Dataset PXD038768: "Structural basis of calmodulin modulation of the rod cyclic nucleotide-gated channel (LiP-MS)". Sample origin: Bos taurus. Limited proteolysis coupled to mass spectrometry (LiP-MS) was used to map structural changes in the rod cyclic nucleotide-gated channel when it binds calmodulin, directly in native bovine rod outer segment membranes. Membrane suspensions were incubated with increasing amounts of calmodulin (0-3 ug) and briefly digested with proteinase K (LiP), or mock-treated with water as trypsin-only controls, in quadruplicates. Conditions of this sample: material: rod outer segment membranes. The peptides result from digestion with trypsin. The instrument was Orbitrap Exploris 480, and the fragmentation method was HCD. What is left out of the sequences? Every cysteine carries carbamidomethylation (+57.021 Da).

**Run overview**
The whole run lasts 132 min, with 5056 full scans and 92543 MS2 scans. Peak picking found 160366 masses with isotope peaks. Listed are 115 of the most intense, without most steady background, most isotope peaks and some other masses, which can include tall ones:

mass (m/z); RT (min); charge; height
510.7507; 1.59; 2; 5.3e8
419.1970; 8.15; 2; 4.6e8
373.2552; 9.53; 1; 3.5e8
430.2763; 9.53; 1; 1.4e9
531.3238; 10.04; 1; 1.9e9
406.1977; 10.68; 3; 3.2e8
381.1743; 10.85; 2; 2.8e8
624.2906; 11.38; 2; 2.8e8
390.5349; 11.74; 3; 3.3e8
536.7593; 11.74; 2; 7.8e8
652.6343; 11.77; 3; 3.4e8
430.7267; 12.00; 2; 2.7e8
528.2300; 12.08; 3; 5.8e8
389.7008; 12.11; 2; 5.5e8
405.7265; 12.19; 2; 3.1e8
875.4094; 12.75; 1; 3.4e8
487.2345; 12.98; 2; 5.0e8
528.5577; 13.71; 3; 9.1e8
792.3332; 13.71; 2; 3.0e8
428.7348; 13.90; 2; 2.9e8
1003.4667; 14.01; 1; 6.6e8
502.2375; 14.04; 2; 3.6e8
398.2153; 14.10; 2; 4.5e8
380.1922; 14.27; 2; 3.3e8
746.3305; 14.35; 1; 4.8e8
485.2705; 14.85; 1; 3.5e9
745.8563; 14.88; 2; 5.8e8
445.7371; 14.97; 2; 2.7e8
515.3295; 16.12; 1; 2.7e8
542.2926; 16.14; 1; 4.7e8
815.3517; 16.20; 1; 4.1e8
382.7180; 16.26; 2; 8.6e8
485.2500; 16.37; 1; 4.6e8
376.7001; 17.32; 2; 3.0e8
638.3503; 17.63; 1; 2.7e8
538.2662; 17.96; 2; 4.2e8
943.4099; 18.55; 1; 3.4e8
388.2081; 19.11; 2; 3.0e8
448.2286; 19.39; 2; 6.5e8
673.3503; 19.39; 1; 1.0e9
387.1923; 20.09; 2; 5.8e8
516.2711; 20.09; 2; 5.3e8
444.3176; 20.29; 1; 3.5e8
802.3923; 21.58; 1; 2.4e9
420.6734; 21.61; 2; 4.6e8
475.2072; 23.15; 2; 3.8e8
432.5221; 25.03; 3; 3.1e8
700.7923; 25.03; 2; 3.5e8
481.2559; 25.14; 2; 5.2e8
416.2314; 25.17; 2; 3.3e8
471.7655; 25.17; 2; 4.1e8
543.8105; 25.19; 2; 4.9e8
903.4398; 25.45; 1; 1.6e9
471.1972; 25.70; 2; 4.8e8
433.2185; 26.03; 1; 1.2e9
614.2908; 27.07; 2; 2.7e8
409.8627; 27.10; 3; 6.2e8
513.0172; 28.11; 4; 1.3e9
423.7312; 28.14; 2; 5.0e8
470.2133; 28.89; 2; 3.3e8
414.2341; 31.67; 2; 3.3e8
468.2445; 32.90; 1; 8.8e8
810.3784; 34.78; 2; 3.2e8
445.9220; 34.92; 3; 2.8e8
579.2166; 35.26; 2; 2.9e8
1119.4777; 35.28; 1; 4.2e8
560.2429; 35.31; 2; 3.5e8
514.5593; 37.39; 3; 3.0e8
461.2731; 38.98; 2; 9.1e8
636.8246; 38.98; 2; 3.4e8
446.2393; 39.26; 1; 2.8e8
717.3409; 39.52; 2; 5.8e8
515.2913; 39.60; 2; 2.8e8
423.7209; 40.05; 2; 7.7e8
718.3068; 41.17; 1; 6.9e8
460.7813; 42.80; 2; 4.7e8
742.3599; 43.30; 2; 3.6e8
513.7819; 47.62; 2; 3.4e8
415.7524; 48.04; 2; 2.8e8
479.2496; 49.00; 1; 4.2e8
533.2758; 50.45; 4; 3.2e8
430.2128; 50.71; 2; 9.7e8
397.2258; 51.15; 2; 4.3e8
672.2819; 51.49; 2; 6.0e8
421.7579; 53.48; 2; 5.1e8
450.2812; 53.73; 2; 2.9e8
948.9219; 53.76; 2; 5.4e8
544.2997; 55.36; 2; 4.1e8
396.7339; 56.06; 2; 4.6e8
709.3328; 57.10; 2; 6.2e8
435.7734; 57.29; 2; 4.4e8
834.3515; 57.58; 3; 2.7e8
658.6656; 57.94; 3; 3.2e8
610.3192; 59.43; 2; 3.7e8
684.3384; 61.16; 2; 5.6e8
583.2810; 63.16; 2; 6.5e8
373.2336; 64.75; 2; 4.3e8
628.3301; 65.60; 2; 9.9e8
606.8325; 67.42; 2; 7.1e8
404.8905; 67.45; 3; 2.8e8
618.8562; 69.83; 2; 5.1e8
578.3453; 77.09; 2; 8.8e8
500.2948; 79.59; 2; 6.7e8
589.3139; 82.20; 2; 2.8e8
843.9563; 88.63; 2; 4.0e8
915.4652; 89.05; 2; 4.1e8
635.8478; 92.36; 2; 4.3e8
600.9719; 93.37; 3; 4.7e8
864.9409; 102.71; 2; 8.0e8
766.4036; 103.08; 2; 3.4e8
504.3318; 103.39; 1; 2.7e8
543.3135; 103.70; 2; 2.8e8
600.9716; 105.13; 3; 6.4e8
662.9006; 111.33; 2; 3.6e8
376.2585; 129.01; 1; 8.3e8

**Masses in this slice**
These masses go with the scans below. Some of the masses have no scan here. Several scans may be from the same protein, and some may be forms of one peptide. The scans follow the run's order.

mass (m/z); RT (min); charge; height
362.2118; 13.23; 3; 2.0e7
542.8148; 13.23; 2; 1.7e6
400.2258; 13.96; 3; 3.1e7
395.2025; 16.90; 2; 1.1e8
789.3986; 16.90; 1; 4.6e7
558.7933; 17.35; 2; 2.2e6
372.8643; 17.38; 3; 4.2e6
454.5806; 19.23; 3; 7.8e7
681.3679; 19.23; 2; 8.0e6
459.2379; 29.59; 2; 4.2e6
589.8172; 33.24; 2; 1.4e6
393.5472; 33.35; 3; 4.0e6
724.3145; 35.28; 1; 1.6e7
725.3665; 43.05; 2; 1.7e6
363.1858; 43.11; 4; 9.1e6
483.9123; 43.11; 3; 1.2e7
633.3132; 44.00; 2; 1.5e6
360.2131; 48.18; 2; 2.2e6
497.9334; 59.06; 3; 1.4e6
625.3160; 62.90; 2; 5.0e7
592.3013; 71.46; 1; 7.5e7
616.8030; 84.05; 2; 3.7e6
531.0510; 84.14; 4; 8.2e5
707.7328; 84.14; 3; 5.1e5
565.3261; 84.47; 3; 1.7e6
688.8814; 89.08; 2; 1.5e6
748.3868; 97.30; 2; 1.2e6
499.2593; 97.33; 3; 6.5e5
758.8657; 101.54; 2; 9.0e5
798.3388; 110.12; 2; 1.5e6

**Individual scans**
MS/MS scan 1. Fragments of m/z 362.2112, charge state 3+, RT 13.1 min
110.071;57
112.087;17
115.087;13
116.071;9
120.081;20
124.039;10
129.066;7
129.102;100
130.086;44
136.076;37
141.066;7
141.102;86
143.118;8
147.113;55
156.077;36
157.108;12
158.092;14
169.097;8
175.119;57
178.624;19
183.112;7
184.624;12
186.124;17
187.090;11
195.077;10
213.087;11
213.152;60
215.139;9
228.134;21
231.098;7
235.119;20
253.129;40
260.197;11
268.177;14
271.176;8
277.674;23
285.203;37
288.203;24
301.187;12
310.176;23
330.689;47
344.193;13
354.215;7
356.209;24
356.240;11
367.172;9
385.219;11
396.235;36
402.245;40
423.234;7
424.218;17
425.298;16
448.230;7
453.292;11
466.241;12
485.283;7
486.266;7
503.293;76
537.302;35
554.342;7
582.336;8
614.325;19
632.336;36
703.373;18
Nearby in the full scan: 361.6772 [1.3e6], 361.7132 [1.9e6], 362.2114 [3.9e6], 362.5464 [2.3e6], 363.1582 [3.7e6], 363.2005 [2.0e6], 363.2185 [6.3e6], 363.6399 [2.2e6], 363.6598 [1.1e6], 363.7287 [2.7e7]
Candidate: RKPAETNLR
Est. probability: 99%
Lower-ranked matches: -
Labelled peaks:
ion	m/z
immonium R-NH3	112.087
y1-H2O	157.108
y1-NH3	158.092
y1	175.119
b2-NH3	268.177
y2-NH3	271.176
b2	285.203
y2	288.203
y8+++	310.176
prec-H2O+++	356.209
y3-NH3	385.219
y3	402.245
a4	425.298
b4	453.292
y4-H2O	485.283
y4-NH3	486.266
y4	503.293
a5	554.342
b5	582.336
y5-H2O	614.325
y5	632.336
y6	703.373

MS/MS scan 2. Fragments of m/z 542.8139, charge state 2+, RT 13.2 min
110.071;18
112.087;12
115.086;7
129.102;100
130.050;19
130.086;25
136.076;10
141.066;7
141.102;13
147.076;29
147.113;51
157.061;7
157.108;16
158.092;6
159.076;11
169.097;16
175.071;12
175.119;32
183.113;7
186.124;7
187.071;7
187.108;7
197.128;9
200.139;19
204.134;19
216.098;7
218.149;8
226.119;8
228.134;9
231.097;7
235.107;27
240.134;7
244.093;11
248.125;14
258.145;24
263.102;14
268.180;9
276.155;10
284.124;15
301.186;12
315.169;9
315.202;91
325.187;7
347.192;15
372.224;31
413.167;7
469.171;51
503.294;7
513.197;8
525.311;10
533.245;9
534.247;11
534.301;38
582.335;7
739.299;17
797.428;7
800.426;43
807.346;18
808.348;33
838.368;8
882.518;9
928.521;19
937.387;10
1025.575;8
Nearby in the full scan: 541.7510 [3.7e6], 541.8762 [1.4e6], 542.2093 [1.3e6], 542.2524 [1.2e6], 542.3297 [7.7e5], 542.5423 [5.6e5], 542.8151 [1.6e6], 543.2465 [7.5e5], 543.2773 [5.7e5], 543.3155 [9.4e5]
Same neutral mass as scan 1, in a different charge state and at about the same time. Recurring here: scan 1's b5, y1 and y4.
Candidate: RKPAETNLR
Est. probability: 90%
Lower-ranked matches: -
Labelled peaks:
ion	m/z
immonium R-NH3	112.087
y1-H2O	157.108
y1-NH3	158.092
y1	175.119
b2-NH3	268.180
y4	503.294
prec-NH3++	534.301
b5	582.335
b7	797.428
y7	800.426
y8	928.521

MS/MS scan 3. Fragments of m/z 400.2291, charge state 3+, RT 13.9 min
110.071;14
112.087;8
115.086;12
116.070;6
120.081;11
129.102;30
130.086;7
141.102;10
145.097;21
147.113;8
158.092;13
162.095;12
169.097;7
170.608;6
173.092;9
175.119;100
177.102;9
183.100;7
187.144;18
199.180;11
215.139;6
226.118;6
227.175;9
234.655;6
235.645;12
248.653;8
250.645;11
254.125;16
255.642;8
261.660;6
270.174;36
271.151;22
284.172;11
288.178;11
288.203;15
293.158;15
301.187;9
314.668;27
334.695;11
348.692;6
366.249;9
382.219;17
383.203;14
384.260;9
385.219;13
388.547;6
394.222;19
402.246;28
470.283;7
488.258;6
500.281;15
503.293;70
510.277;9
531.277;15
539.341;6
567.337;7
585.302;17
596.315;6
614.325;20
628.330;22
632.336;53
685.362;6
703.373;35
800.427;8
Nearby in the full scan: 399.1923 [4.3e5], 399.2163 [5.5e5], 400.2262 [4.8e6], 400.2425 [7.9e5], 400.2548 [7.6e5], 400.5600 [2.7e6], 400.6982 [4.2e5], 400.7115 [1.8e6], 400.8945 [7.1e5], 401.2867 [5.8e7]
Against scan 2, the neutral mass is about 114.05 Da heavier. The peaks in common include that scan's y1, y4 and y7.
Candidate: NRKPAETNLR
Est. probability: 90%
Lower-ranked matches: -
Labelled peaks:
ion	m/z
immonium R-NH3	112.087
internal PA-CO	141.102
y1-NH3	158.092
internal PA	169.097
y1	175.119
b4++	248.653
b2-NH3	254.125
b2	271.151
b5++	284.172
y2	288.203
b6++	348.692
b3-NH3	382.219
y3-NH3	385.219
prec-H2O+++	394.222
y3	402.246
y4	503.293
a5	539.341
b5	567.337
y5-H2O	614.325
y5	632.336
y6-H2O	685.362
y6	703.373
y7	800.427

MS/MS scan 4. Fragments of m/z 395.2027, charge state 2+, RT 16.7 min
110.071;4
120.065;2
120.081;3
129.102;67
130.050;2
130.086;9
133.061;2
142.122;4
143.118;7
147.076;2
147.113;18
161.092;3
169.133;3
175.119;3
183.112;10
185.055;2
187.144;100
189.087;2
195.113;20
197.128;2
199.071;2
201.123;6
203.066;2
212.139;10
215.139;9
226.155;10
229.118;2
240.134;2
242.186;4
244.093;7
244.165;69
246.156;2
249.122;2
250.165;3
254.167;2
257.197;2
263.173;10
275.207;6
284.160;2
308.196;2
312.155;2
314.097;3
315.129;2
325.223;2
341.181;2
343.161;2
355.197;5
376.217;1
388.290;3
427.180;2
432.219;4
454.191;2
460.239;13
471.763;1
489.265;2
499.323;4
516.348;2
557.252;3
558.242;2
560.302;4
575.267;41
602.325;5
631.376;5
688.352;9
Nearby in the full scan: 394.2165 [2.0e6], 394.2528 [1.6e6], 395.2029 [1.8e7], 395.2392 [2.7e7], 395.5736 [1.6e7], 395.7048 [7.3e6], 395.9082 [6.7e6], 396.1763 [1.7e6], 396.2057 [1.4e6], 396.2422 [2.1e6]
Candidate: TLDSEPK
Est. probability: 99%
Lower-ranked matches: -
Labelled peaks:
ion	m/z
y1-H2O	129.102
y1-NH3	130.086
y1	147.113
internal DS-H2O	185.055
a2	187.144
b2-H2O	197.128
internal LD-CO	201.123
internal DS	203.066
b2	215.139
y2-H2O	226.155
internal LD	229.118
y2	244.165
b3-H2O	312.155
y3-H2O	355.197
y4	460.239
y5-H2O	557.252
y5-NH3	558.242
y5	575.267
y6	688.352

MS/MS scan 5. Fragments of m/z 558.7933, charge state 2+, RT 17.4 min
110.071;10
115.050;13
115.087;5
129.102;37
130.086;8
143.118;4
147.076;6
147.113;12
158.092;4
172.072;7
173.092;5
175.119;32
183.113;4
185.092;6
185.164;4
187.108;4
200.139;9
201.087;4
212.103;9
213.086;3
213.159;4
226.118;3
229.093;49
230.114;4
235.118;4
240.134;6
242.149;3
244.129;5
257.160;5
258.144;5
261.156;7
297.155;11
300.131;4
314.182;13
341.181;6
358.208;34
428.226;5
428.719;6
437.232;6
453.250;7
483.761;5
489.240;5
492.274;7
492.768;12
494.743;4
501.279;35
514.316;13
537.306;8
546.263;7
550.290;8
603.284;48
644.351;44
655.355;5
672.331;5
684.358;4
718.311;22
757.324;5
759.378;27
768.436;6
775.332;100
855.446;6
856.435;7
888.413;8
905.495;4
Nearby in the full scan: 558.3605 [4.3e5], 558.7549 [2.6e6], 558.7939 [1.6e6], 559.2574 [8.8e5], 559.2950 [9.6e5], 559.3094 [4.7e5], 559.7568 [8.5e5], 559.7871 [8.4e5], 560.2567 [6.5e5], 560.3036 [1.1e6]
Candidate: DPFRKDPNK
Est. probability: 98%
Lower-ranked matches: -
Labelled peaks:
ion	m/z
y1-H2O	129.102
y1-NH3	130.086
y1	147.113
a2	185.092
b2	213.086
y2-NH3	244.129
y2	261.156
y3-NH3	341.181
y3	358.208
b7++	428.719
y8-H2O++	492.274
y8-NH3++	492.768
y8++	501.279
b5	644.351
b6	759.378
b7	856.435
Probably mixed in: GGNIGDGGGAADR, 2+, precursor 558.75. Ions: b2 115.050, y1 175.119, b3 229.093, y5 489.240, y6 546.263, y7 603.284, y8 718.311, y9 775.332, y10 888.413

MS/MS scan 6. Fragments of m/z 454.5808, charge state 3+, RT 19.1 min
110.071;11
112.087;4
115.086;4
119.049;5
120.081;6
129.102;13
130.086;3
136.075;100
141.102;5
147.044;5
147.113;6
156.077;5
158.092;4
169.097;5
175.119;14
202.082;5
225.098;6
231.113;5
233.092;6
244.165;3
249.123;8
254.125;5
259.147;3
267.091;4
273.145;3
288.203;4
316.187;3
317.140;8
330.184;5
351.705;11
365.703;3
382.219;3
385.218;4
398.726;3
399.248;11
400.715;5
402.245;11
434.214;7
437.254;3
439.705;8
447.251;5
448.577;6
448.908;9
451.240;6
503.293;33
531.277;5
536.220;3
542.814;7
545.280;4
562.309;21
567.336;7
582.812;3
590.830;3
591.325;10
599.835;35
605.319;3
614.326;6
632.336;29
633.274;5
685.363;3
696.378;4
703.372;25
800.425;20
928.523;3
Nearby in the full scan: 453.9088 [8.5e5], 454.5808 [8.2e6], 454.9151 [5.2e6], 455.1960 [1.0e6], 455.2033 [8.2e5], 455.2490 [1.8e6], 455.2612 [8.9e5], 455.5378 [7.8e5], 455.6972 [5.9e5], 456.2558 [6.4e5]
Compared with scan 3, this peptide measures about 163.06 Da heavier. The peaks in common include scan 3's y1, y2, y3, y4, y5, y6 and y7. Shifted by that mass, divided by the ion's charge: scan 3's b2 to 434.214 (b3 here), b4++ to 330.184 (b5++ here), b5++ to 365.703 (b6++ here).
Candidate: YNRKPAETNLR
Est. probability: 99%
Lower-ranked matches: -
Labelled peaks:
ion	m/z
immonium R-NH3	112.087
immonium Y	136.075
internal PA-CO	141.102
y1-NH3	158.092
internal PA	169.097
y1	175.119
b4-NH3++	273.145
y2	288.203
b5++	330.184
b6++	365.703
y3-NH3	385.218
internal NRK	399.248
y7++	400.715
y3	402.245
b3	434.214
prec-H2O+++	448.577
prec-NH3+++	448.908
y4	503.293
y9++	542.814
b4-NH3	545.280
b4	562.309
y10-H2O++	590.830
y10-NH3++	591.325
y10++	599.835
y5-H2O	614.326
y5	632.336
y6-H2O	685.363
y6	703.372
y7	800.425
y8	928.523

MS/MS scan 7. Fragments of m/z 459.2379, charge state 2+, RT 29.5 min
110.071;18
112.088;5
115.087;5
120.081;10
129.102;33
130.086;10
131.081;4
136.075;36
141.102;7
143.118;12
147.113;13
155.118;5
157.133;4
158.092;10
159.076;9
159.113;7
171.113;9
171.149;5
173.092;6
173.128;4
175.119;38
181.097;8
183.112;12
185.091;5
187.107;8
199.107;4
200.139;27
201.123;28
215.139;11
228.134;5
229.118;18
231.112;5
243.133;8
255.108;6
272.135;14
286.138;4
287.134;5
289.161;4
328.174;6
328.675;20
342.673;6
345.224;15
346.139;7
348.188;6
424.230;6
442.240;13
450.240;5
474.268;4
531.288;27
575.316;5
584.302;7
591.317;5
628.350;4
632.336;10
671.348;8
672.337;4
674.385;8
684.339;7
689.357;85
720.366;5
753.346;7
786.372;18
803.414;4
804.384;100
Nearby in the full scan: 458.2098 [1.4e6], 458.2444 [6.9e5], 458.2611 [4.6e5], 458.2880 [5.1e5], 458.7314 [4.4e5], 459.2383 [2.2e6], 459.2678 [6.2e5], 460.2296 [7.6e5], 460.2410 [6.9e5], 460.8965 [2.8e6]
Candidate: IDGTGEGLR
Est. probability: 99%
Lower-ranked matches: -
Labelled peaks:
ion	m/z
immonium R-NH3	112.088
internal GT-CO	131.081
internal GL-CO	143.118
y1-NH3	158.092
internal GT	159.076
internal GL	171.113
y1	175.119
a2	201.123
b2	229.118
b3	286.138
y3	345.224
y4	474.268
y5	531.288
y6	632.336
y7-H2O	671.348
y7-NH3	672.337
y7	689.357
y8-H2O	786.372
y8	804.384

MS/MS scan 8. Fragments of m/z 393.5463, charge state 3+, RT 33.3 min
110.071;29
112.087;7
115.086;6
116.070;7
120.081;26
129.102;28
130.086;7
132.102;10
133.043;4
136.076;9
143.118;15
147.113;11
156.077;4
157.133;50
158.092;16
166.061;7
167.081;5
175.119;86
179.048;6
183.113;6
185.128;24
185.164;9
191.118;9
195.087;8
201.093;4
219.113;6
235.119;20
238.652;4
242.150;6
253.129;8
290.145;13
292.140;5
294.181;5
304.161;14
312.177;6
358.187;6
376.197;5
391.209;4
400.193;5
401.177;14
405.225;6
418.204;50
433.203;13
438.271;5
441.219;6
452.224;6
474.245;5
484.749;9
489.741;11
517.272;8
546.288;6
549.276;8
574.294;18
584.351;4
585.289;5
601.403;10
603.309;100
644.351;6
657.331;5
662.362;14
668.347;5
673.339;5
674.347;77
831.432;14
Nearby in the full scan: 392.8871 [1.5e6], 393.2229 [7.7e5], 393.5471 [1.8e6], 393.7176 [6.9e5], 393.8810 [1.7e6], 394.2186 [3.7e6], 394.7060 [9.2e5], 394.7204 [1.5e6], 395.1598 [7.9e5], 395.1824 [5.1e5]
Candidate: IPHGVTGVQDR
Est. probability: 99%
Lower-ranked matches: -
Labelled peaks:
ion	m/z
immonium H	110.071
immonium R-NH3	112.087
y1-NH3	158.092
y1	175.119
y3-NH3++	201.093
y2	290.145
internal PHG	292.140
internal PHGV	391.209
y3-H2O	400.193
y3-NH3	401.177
b4	405.225
y3	418.204
y9++	484.749
y4	517.272
internal PHGVTG	549.276
y5	574.294
b7-H2O	644.351
y6-H2O	657.331
b7	662.362
y8	831.432

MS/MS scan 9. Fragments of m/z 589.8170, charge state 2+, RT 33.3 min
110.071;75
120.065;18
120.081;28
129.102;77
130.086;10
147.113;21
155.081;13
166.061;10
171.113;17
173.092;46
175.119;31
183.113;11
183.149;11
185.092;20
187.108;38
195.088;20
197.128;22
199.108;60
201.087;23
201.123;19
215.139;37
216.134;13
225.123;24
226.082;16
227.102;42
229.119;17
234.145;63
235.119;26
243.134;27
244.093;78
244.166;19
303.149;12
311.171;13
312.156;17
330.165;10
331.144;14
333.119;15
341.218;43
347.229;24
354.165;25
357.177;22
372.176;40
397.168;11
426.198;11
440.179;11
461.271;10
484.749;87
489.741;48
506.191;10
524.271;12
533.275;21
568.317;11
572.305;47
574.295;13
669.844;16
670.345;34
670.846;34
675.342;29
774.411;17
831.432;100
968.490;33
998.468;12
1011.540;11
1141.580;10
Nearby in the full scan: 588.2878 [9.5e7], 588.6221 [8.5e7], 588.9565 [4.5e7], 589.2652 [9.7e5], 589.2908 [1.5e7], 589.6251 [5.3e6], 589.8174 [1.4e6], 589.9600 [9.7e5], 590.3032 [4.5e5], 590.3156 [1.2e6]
The same neutral mass as scan 8, in a different charge state and at about the same time. Recurring here: scan 8's y1, y5, y8 and y9++.
Candidate: IPHGVTGVQDR
Est. probability: 99%
Lower-ranked matches: -
Labelled peaks:
ion	m/z
immonium H	110.071
y1	175.119
a2	183.149
y9++	484.749
y10-H2O++	524.271
y10++	533.275
y5	574.295
y6	675.342
y7	774.411
y8	831.432
y9	968.490

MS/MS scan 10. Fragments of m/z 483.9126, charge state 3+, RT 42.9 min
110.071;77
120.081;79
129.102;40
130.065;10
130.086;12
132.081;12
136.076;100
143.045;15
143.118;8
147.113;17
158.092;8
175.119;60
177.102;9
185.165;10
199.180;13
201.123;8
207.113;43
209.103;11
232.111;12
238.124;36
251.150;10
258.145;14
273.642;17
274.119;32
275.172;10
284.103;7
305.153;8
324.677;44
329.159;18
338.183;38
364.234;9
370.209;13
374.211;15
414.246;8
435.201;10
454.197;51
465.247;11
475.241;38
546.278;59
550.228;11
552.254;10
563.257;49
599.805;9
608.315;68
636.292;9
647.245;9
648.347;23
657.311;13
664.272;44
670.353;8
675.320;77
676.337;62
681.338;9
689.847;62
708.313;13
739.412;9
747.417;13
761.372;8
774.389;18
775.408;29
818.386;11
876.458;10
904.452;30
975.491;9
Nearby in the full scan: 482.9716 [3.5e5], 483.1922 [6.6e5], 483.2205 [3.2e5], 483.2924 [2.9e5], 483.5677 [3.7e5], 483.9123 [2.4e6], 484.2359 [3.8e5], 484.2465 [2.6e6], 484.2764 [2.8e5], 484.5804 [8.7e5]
Candidate: AYGRDIVEAHYR
Est. probability: 99%
Lower-ranked matches: -
Labelled peaks:
ion	m/z
immonium H	110.071
immonium Y	136.076
y1-NH3	158.092
y1	175.119
a2	207.113
internal AH	209.103
y3++	238.124
y4++	273.642
b3-H2O	274.119
y5-H2O++	329.159
y2	338.183
y3	475.241
y4	546.278
b5	563.257
y10-NH3++	599.805
y10++	608.315
a6	648.347
y5-H2O	657.311
y5	675.320
b6	676.337
y11-NH3++	681.338
y11++	689.847
a7	747.417
y6	774.389
b7	775.408
a8	876.458
b8	904.452
b9	975.491

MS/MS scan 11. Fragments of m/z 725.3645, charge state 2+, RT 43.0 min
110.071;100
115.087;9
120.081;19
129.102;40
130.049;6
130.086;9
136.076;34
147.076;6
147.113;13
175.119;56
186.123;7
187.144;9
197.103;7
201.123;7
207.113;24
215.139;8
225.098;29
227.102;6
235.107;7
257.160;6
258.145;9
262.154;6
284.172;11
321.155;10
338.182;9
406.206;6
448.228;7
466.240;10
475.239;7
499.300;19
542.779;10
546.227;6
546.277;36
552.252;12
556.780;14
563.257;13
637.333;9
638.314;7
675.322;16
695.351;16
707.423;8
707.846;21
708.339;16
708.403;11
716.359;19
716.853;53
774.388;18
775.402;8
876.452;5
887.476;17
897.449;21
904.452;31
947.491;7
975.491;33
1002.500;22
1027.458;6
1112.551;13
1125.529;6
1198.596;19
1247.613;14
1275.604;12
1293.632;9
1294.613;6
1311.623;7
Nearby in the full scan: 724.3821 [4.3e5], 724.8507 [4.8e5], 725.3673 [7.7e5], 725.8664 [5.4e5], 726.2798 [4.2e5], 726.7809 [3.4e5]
The same neutral mass as scan 10, at another charge and at about the same time. Shared peaks include scan 10's b8, b9, y1, y2, y3, y4, y5 and y6.
Candidate: AYGRDIVEAHYR
Est. probability: 99%
Lower-ranked matches: -
Labelled peaks:
ion	m/z
immonium H	110.071
immonium Y	136.076
y1	175.119
a2	207.113
b2	235.107
y2-NH3	321.155
y2	338.182
b4	448.228
y3	475.239
b5-NH3	546.227
y4	546.277
b10++	556.780
b5	563.257
b11++	638.314
y5	675.322
prec-H2O++	716.359
prec-NH3++	716.853
y6	774.388
b7	775.402
a8	876.452
y7	887.476
b8	904.452
a9	947.491
b9	975.491
y8	1002.500
b10	1112.551
y10-NH3	1198.596
a11	1247.613
b11	1275.604

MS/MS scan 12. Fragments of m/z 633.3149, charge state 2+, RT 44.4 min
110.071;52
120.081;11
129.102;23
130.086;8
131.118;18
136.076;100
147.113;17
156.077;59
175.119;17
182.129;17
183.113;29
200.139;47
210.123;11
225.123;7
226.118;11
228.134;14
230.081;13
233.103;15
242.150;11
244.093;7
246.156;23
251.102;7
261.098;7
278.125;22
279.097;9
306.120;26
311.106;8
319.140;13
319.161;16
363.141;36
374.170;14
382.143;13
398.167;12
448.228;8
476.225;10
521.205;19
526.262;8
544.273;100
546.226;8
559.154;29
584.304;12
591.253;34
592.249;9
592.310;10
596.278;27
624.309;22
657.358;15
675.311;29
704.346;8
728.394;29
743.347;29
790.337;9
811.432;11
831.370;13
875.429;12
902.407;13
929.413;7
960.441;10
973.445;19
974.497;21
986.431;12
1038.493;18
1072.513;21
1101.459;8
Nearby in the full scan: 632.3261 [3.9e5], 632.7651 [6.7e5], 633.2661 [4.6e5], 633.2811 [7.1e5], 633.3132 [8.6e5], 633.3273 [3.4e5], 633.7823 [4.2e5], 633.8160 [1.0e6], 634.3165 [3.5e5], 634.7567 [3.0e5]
Candidate: QVYM(ox)ALPQGDK
Est. probability: 99%
Lower-ranked matches: -
Labelled peaks:
ion	m/z
y1-H2O	129.102
y1-NH3	130.086
immonium Y	136.076
y1	147.113
a2	200.139
b2-H2O	210.123
b2	228.134
y3	319.161
b3-NH3	374.170
internal YM(ox)A	382.143
internal PQGD	398.167
b4-NH3	521.205
y5-H2O	526.262
y5	544.273
b5-NH3	592.249
prec-H2O++	624.309
y6	657.358
b6-H2O	704.346
y7	728.394
y8-CH4SO	811.432
y8	875.429
y9-CH4SO	974.497
y9	1038.493

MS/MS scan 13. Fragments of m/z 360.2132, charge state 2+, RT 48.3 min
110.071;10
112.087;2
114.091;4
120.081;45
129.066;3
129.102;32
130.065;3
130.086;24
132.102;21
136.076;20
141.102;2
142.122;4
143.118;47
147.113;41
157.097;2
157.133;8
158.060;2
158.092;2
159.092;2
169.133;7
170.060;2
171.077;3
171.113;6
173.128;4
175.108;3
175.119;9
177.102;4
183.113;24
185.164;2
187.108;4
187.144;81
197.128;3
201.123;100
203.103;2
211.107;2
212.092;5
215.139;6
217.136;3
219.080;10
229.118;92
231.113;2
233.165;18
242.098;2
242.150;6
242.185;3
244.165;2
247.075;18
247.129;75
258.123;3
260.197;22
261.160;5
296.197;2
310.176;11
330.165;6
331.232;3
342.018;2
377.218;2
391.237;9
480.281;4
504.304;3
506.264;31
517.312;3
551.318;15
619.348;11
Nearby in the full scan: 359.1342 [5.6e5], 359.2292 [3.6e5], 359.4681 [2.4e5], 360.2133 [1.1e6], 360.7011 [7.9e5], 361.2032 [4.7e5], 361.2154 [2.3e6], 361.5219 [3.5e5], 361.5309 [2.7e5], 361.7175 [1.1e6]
Candidate: no reliable match

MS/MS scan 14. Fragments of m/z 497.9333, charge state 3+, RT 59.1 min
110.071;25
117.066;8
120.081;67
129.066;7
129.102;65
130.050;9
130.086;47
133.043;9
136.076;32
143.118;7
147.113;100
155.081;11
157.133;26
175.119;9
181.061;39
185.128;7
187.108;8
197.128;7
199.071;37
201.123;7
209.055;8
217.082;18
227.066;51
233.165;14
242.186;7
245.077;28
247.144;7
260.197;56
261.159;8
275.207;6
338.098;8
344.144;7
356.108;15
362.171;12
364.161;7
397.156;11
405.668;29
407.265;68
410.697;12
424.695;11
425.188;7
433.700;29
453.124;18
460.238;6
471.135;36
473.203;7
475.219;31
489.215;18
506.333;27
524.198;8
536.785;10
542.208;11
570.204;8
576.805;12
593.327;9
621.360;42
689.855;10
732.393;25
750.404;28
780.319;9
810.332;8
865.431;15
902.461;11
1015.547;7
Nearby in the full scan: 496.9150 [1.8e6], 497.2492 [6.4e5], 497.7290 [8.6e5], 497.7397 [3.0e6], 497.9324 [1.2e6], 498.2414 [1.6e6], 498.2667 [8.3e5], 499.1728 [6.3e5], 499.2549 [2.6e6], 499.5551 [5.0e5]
Candidate: IPEHLTDTYFKK
Est. probability: 99%
Lower-ranked matches: -
Labelled peaks:
ion	m/z
immonium H	110.071
immonium F	120.081
y1-H2O	129.102
y1-NH3	130.086
immonium Y	136.076
y1	147.113
y2	275.207
internal PEH	364.161
y11+++	460.238
y9++	576.805
y11++	689.855
y7	902.461
y8	1015.547

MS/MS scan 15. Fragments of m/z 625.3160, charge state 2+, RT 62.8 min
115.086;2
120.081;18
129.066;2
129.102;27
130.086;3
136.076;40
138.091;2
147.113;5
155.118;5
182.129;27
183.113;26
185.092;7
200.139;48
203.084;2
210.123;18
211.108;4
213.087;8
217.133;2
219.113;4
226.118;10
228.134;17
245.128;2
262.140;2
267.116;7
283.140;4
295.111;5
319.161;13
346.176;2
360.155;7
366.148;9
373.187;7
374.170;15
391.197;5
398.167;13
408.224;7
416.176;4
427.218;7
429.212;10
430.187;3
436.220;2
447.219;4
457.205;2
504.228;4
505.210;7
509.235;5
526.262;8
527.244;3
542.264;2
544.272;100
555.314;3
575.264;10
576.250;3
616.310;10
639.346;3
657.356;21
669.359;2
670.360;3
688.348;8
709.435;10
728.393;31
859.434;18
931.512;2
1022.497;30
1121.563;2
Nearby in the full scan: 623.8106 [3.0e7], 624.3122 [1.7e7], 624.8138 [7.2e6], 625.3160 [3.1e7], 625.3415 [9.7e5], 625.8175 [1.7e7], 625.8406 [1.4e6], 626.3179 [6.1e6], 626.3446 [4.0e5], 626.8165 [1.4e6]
Relative to scan 12, the neutral mass is about 16.00 Da lighter. Recurring here: scan 12's b2, y1, y3, y5, y6 and y7. Shifted by that mass: scan 12's y8 to 859.434, y9 to 1022.497.
Candidate: QVYMALPQGDK
Est. probability: 99%
Lower-ranked matches: -
Labelled peaks:
ion	m/z
y1-H2O	129.102
y1-NH3	130.086
immonium Y	136.076
y1	147.113
a2	200.139
internal MA	203.084
b2-H2O	210.123
b2-NH3	211.108
internal PQ	226.118
b2	228.134
y2	262.140
internal YM-CO	267.116
internal PQG	283.140
internal YM	295.111
y3	319.161
internal YMA	366.148
b3-H2O	373.187
b3-NH3	374.170
b3	391.197
internal PQGD	398.167
y4-H2O	429.212
y4	447.219
b4-H2O	504.228
b4-NH3	505.210
y5-H2O	526.262
y5-NH3	527.244
y5	544.272
b5-H2O	575.264
b5-NH3	576.250
prec-H2O++	616.310
y6-H2O	639.346
y6	657.356
b6-H2O	688.348
y7	728.393
y8	859.434
y9	1022.497
y10	1121.563

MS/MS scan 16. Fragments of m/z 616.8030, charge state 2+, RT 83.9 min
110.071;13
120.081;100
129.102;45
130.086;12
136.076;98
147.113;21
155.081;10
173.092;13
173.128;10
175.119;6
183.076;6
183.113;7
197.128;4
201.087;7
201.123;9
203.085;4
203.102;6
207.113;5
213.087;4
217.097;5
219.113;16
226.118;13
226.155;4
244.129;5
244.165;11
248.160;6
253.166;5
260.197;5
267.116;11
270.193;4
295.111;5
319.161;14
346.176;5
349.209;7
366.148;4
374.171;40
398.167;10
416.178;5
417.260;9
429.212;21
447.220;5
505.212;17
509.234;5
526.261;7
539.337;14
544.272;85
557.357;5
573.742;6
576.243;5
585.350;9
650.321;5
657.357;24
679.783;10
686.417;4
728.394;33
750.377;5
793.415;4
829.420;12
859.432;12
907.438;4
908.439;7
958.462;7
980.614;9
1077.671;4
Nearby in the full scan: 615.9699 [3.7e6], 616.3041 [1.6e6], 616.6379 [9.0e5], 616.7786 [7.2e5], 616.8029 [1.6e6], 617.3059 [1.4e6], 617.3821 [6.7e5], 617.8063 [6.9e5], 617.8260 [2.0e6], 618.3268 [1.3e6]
Compared with scan 15, the neutral mass is about 17.03 Da lighter. The peaks in common include scan 15's y1, y3, y4, y5, y6, y7 and y8. Moved by the same mass: scan 15's b3 to 374.171.
Candidate: (pyro)-QVYMALPQGDK
Est. probability: 99%
Lower-ranked matches: -
Labelled peaks:
ion	m/z
y1-H2O	129.102
y1-NH3	130.086
immonium Y	136.076
y1	147.113
a2	183.113
internal MA	203.085
internal PQ	226.118
y2-H2O	244.129
internal YM-CO	267.116
internal YM	295.111
y3	319.161
a3	346.176
internal YMA	366.148
b3	374.171
internal PQGD	398.167
y4-H2O	429.212
y4	447.220
b4	505.212
y5-H2O	526.261
y5	544.272
b5	576.243
y6	657.357
y7	728.394
y8	859.432

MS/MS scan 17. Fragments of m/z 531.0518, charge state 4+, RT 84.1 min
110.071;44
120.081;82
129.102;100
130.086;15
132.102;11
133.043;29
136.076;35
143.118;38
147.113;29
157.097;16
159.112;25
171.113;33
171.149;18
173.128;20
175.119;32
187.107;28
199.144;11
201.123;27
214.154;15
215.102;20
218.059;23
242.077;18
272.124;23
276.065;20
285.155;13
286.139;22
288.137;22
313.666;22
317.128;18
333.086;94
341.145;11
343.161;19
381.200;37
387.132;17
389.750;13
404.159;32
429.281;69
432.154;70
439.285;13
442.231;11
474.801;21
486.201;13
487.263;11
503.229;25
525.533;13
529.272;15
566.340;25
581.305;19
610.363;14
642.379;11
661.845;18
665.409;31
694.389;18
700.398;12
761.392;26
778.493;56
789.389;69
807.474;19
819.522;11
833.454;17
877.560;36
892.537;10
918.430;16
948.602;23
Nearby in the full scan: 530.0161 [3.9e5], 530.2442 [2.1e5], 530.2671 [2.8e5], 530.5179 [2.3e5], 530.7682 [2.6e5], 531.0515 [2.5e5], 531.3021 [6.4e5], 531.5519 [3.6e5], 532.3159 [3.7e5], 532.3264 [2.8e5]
Candidate: GVDRTPYLGDVAVIVHPGKK
Est. probability: 99%
Lower-ranked matches: -
Labelled peaks:
ion	m/z
immonium H	110.071
a2	129.102
y1-NH3	130.086
immonium Y	136.076
y1	147.113
b2	157.097
b3	272.124
internal LGD	286.139
b6++	313.666
internal GDVA	343.161
y7++	389.750
y4	429.281
y8++	439.285
y9++	474.801
b5	529.272
y5	566.340
y12++	610.363
y6	665.409
a7	761.392
y7	778.493
b7	789.389
y8	877.560
y9	948.602

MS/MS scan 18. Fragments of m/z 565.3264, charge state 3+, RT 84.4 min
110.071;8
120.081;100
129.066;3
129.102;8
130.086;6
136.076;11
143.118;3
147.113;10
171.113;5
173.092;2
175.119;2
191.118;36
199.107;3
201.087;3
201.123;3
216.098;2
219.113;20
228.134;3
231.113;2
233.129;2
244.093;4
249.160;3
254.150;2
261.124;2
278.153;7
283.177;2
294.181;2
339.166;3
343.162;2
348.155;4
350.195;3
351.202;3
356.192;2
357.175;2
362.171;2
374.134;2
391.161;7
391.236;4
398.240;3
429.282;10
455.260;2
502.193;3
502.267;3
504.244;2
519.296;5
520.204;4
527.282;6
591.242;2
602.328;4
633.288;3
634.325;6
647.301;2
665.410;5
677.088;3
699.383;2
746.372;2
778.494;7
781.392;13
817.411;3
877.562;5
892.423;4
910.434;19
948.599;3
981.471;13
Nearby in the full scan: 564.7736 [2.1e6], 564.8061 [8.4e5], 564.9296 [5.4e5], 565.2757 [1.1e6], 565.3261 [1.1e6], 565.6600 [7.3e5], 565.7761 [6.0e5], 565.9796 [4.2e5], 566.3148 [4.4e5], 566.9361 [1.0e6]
Against scan 17, this peptide measures about 427.22 Da lighter. Shared peaks include that scan's y1, y4, y6, y7, y8 and y9. Moved by the same mass: scan 17's b7 to 362.171 (b3 here).
Candidate: TPYLGDVAVIVHPGKK
Est. probability: 99%
Lower-ranked matches: -
Labelled peaks:
ion	m/z
immonium H	110.071
y1-H2O	129.102
y1-NH3	130.086
immonium Y	136.076
y1	147.113
a2	171.113
b2	199.107
b3	362.171
y4	429.282
b6	647.301
y6	665.410
b7	746.372
y7	778.494
b8	817.411
y8	877.562
y9	948.599
Probably mixed in: FAEFDQIMK, 2+, precursor 564.77. Ions: b2 219.113, y2 278.153, b3 348.155, y3 391.236, y4 519.296, y5 634.325, y6 781.392, y7 910.434, y8 981.471

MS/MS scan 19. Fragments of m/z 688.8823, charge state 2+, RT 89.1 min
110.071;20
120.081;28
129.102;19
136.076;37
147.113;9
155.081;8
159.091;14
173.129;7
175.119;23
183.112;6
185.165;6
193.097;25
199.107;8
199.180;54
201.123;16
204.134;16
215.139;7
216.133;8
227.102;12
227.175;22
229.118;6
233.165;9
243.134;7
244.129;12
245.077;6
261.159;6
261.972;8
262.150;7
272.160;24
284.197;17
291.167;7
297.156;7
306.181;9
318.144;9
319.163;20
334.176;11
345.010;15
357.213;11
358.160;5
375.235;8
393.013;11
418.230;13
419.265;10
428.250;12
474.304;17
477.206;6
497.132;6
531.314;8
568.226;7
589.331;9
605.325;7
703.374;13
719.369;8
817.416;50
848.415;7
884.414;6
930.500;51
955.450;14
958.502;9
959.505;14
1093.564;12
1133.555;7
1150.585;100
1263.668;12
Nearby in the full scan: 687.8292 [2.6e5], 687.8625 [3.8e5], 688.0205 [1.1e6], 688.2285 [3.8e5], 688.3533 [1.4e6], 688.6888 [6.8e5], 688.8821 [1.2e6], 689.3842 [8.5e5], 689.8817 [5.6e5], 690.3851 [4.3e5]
Candidate: ILGYLNNDVLSR
Est. probability: 99%
Lower-ranked matches: -
Labelled peaks:
ion	m/z
immonium Y	136.076
internal LS-CO	173.129
y1	175.119
internal LS-H2O	183.112
a2	199.180
internal LS	201.123
b2	227.175
y2	262.150
b3	284.197
internal LGY	334.176
y3	375.235
y4	474.304
y5	589.331
y6	703.374
y7	817.416
y8	930.500
y9	1093.564
y10-NH3	1133.555
y10	1150.585
y11	1263.668
Probably mixed in: QKGPDFLVTEVENGGSLGSK, 3+, precursor 688.02. Ions: y1 147.113, y3 291.167, y7 605.325, y8 719.369, y9 848.415

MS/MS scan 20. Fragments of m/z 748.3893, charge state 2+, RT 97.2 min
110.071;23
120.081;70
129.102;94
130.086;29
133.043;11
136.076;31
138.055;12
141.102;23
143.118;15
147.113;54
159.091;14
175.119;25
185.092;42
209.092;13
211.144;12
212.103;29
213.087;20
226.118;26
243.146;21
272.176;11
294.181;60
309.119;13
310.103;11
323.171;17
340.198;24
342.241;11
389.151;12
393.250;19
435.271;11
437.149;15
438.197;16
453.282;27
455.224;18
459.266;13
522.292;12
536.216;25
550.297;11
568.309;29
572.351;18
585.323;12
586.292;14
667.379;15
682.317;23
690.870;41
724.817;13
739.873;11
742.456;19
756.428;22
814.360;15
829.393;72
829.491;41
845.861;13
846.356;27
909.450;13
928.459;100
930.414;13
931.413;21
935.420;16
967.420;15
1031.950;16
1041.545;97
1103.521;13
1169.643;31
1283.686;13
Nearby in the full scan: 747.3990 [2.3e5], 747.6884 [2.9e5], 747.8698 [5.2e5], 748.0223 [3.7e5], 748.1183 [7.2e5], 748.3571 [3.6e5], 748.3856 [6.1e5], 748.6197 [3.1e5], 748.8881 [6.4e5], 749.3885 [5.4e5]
Candidate: DPNKLVFCEVFK
Est. probability: 90%
Lower-ranked matches: -
Labelled peaks:
ion	m/z
immonium F	120.081
y1-H2O	129.102
y1-NH3	130.086
immonium C(cam)	133.043
y1	147.113
a2	185.092
internal PN	212.103
b2	213.087
internal NK	243.146
y2	294.181
b3-H2O	309.119
b3-NH3	310.103
internal PNK	340.198
internal CEV	389.151
y3	393.250
internal FCE	437.149
b4-NH3	438.197
internal PNKL	453.282
b4	455.224
y4	522.292
internal VFCE	536.216
b5-H2O	550.297
b5	568.309
y9++	585.323
b6	667.379
y5	682.317
y11++	690.870
prec-NH3++	739.873
y6	829.393
y7	928.459
y8	1041.545
b9	1103.521
y9	1169.643
y10	1283.686

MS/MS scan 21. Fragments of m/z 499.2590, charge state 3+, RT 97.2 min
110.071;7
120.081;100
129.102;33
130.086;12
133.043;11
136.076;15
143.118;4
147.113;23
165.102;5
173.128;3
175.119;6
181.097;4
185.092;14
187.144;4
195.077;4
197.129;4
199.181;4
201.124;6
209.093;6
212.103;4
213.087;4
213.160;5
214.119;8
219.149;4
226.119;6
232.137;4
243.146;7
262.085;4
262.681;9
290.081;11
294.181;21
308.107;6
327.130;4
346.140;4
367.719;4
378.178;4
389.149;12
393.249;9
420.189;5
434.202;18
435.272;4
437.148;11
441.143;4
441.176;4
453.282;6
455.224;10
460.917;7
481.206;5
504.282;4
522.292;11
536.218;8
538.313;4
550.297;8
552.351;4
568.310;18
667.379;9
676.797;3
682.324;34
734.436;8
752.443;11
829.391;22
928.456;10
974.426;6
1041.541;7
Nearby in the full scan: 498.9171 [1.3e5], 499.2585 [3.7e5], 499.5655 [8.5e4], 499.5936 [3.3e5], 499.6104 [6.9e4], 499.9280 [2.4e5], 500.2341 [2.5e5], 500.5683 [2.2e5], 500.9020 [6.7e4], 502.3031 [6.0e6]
Same neutral mass as scan 20, in a different charge state and at about the same time. Recurring here: that scan's y1, y2, y3, y4, y5, y6, y7 and y8.
Candidate: DPNKLVFCEVFK
Est. probability: 99%
Lower-ranked matches: -
Labelled peaks:
ion	m/z
immonium F	120.081
y1-H2O	129.102
y1-NH3	130.086
immonium C(cam)	133.043
y1	147.113
a2	185.092
b2-H2O	195.077
y3++	197.129
internal PN	212.103
b2	213.087
internal LV	213.160
internal NK	243.146
internal CE-CO	262.085
internal CE	290.081
y2	294.181
internal FC	308.107
b3	327.130
internal CEV	389.149
y3	393.249
internal FCE	437.148
internal PNKL	453.282
b4	455.224
y11+++	460.917
y4-H2O	504.282
y4	522.292
internal VFCE	536.218
b5-H2O	550.297
internal PNKLV	552.351
b5	568.310
b6	667.379
y5	682.324
y6	829.391
y7	928.456
y8	1041.541

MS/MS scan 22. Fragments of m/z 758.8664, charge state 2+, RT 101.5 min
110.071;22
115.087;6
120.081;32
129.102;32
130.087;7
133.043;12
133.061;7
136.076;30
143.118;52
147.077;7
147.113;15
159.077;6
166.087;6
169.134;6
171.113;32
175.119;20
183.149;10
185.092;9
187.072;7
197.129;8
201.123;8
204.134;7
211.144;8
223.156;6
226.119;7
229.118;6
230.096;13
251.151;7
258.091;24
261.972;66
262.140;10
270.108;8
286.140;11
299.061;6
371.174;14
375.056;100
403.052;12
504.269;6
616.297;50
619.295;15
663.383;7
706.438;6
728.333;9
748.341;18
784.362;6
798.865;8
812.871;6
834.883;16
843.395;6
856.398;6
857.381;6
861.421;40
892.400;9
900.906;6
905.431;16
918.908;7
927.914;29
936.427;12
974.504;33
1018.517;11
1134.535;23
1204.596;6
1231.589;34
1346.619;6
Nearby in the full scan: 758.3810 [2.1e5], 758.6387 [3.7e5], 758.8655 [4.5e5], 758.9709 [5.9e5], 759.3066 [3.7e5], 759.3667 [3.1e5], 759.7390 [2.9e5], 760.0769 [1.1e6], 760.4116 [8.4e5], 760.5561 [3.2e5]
Candidate: GLDPCLLEDELDK
Est. probability: 99%
Lower-ranked matches: -
Labelled peaks:
ion	m/z
y1-H2O	129.102
y1-NH3	130.087
immonium C(cam)	133.043
a2	143.118
y1	147.113
b2	171.113
y2	262.140
b3	286.140
internal PCL	371.174
y4	504.269
y10++	616.297
y5	619.295
internal PCLLED	728.333
y6	748.341
y7	861.421
y8	974.504
y9	1134.535
y10	1231.589
y11	1346.619

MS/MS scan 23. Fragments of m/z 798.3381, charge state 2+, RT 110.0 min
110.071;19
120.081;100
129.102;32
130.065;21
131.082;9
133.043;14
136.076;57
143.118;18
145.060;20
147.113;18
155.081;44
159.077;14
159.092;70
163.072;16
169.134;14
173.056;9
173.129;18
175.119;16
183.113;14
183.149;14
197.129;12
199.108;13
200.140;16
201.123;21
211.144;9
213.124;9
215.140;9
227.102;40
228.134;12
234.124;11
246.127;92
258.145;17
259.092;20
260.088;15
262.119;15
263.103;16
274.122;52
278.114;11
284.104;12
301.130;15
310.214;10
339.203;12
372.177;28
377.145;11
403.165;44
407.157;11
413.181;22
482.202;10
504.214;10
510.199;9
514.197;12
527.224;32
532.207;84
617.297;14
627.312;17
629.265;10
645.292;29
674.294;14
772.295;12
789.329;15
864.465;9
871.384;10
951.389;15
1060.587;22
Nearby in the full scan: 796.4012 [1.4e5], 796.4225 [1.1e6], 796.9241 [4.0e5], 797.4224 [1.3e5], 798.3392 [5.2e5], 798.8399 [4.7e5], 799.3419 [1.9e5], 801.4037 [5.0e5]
Candidate: CIEELPEWNFDGS
Est. probability: 99%
Lower-ranked matches: -
Labelled peaks:
ion	m/z
immonium F	120.081
a1	133.043
y2-H2O	145.060
immonium W	159.092
y2	163.072
internal DG	173.056
internal LP-CO	183.149
internal PE-CO	199.108
internal LP	211.144
internal PE	227.102
internal NF-CO	234.124
a2	246.127
internal EE	259.092
y3-H2O	260.088
internal NF	262.119
internal FD	263.103
b2	274.122
internal WN	301.130
internal IEE	372.177
internal NFD	377.145
b3	403.165
y4-H2O	407.157
internal PEW	413.181
a4	504.214
b4-H2O	514.197
internal PEWN	527.224
b4	532.207
a5	617.297
b5	645.292
internal PEWNF	674.294
prec-H2O++	789.329
b7	871.384
y8	951.389

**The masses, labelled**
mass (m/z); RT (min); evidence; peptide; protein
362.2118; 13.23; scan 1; RKPAETNLR; GLUL
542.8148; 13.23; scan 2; RKPAETNLR; GLUL
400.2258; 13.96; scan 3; NRKPAETNLR; GLUL
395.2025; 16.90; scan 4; TLDSEPK; GLUL
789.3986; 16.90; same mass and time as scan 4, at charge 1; TLDSEPK; GLUL
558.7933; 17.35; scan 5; DPFRKDPNK; GLUL
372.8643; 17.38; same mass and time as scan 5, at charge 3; DPFRKDPNK; GLUL
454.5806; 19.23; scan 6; YNRKPAETNLR; GLUL
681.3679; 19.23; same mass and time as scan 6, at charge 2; YNRKPAETNLR; GLUL
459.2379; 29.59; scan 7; IDGTGEGLR; GLUL
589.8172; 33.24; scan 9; IPHGVTGVQDR; DPYSL5
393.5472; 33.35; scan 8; IPHGVTGVQDR; DPYSL5
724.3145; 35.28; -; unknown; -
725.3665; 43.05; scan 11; AYGRDIVEAHYR; GLUL
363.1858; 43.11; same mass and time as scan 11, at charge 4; AYGRDIVEAHYR; GLUL
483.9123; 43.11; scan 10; AYGRDIVEAHYR; GLUL
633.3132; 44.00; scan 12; QVYM(ox)ALPQGDK; GLUL
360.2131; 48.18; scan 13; unknown; -
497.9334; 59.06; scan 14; IPEHLTDTYFKK; RPL6
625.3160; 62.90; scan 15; QVYMALPQGDK; GLUL
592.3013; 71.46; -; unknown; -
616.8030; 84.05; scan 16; (pyro)-QVYMALPQGDK; GLUL
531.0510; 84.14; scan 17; GVDRTPYLGDVAVIVHPGKK; DPYSL5
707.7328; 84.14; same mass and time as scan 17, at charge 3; GVDRTPYLGDVAVIVHPGKK; DPYSL5
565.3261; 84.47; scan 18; TPYLGDVAVIVHPGKK; DPYSL5
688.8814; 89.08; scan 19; ILGYLNNDVLSR; SLC6A17
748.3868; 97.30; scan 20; DPNKLVFCEVFK; GLUL
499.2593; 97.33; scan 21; DPNKLVFCEVFK; GLUL
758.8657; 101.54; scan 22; GLDPCLLEDELDK; SLC6A17
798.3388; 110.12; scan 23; CIEELPEWNFDGS; GLUL

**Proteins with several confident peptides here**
- Scans 1, 2, 3, 4, 5, 6, 7, 10, 11, 12, 15, 16, 20, 21 and 23: 10 peptides of Glutamine synthetase (GLUL, P15103). These scans cover residues 15-25, 33-41, 46-65, 87-114 and 170-181 of its 373 residues.
- Scans 8, 9, 17 and 18: 3 peptides of Dihydropyrimidinase-related protein 5 (DPYSL5, A8E641). These scans cover residues 344-354 and 486-505 of its 564 residues.
- Scans 19 and 22: 2 peptides of Transporter (SLC6A17, F1N1Q2). These scans cover residues 374-385 and 421-433 of its 727 residues.